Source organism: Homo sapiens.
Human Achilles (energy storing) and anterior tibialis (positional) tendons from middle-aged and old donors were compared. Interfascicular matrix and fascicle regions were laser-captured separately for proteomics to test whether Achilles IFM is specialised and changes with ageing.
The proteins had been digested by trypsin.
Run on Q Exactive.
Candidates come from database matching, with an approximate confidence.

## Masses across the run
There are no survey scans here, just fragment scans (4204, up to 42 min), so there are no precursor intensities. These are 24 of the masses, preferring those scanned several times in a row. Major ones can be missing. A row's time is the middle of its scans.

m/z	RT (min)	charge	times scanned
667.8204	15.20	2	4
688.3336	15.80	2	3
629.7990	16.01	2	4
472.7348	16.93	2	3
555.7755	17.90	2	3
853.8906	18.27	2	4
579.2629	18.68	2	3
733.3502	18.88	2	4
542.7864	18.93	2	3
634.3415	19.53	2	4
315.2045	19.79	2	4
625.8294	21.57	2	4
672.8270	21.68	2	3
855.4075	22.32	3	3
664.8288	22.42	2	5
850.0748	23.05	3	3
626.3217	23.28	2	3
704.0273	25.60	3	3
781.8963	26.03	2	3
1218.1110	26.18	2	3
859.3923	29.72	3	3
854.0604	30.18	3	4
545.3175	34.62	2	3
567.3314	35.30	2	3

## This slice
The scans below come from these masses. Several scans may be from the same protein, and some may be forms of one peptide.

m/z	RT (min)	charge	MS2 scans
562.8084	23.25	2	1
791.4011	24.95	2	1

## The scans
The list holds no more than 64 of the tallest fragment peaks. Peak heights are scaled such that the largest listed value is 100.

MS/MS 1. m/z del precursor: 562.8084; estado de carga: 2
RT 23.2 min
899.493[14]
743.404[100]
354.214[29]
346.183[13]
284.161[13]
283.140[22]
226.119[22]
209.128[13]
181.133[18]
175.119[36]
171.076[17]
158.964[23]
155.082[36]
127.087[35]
Candidate: GPAGVP[Oxidation]GLLGDR
Conf.: 0.35
From: Collagen alpha-2(VIII) chain (COL8A2, P25067), if the peptide is right
Labelled peaks:
127.087: a(2)
155.082: b(2)
171.076: int P[Oxidation]G
175.119: y(1)
226.119: b(3)
283.140: b(4)
284.161: int P[Oxidation]GL
743.404: y(7)
899.493: y(9)

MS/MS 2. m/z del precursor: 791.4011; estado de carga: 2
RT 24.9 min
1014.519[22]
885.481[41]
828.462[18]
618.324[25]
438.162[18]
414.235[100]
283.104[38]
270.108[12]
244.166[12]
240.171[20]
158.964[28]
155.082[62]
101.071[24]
Candidate: QGDPGIEGPIGFP[Oxidation]GPK
Conf.: 0.40
From: Collagen alpha-2(VI) chain (COL6A2, P12110), if the peptide is right
Labelled peaks:
101.071: a(1)
155.082: int PG
244.166: y(2)
270.108: int GDP
283.104: b(3)-H2O
414.235: y(4)
438.162: b(5)-NH3
618.324: y(6)
828.462: y(8)
885.481: y(9)
1014.519: y(10)

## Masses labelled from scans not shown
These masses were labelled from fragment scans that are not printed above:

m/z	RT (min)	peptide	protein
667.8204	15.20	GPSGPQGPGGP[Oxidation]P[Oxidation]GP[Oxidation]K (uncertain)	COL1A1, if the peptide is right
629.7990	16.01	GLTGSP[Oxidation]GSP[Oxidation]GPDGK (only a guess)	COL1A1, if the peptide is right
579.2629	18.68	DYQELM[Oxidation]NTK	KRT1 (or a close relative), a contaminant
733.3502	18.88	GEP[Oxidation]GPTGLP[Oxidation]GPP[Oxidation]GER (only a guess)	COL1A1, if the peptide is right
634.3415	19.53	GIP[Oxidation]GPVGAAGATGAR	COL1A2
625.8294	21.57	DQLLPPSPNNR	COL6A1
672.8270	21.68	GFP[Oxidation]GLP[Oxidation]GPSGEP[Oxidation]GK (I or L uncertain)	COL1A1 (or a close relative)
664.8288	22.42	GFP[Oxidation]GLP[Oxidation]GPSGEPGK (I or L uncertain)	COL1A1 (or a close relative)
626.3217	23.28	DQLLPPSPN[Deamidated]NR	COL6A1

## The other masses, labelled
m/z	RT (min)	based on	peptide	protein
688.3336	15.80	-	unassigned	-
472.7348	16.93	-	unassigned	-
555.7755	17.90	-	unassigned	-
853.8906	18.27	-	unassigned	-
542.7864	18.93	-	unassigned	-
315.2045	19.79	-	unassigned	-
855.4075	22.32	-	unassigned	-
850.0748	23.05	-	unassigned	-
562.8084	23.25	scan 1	GPAGVP[Oxidation]GLLGDR (only a guess)	COL8A2, if the peptide is right
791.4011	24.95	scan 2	QGDPGIEGPIGFP[Oxidation]GPK (only a guess)	COL6A2, if the peptide is right
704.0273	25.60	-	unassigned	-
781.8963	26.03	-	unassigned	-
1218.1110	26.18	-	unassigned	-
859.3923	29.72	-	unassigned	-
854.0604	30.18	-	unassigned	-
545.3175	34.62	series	likely an ethoxylated polymer, one of a series 44.026 Da apart in neutral mass	-
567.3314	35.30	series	likely an ethoxylated polymer, one of a series 44.026 Da apart in neutral mass	-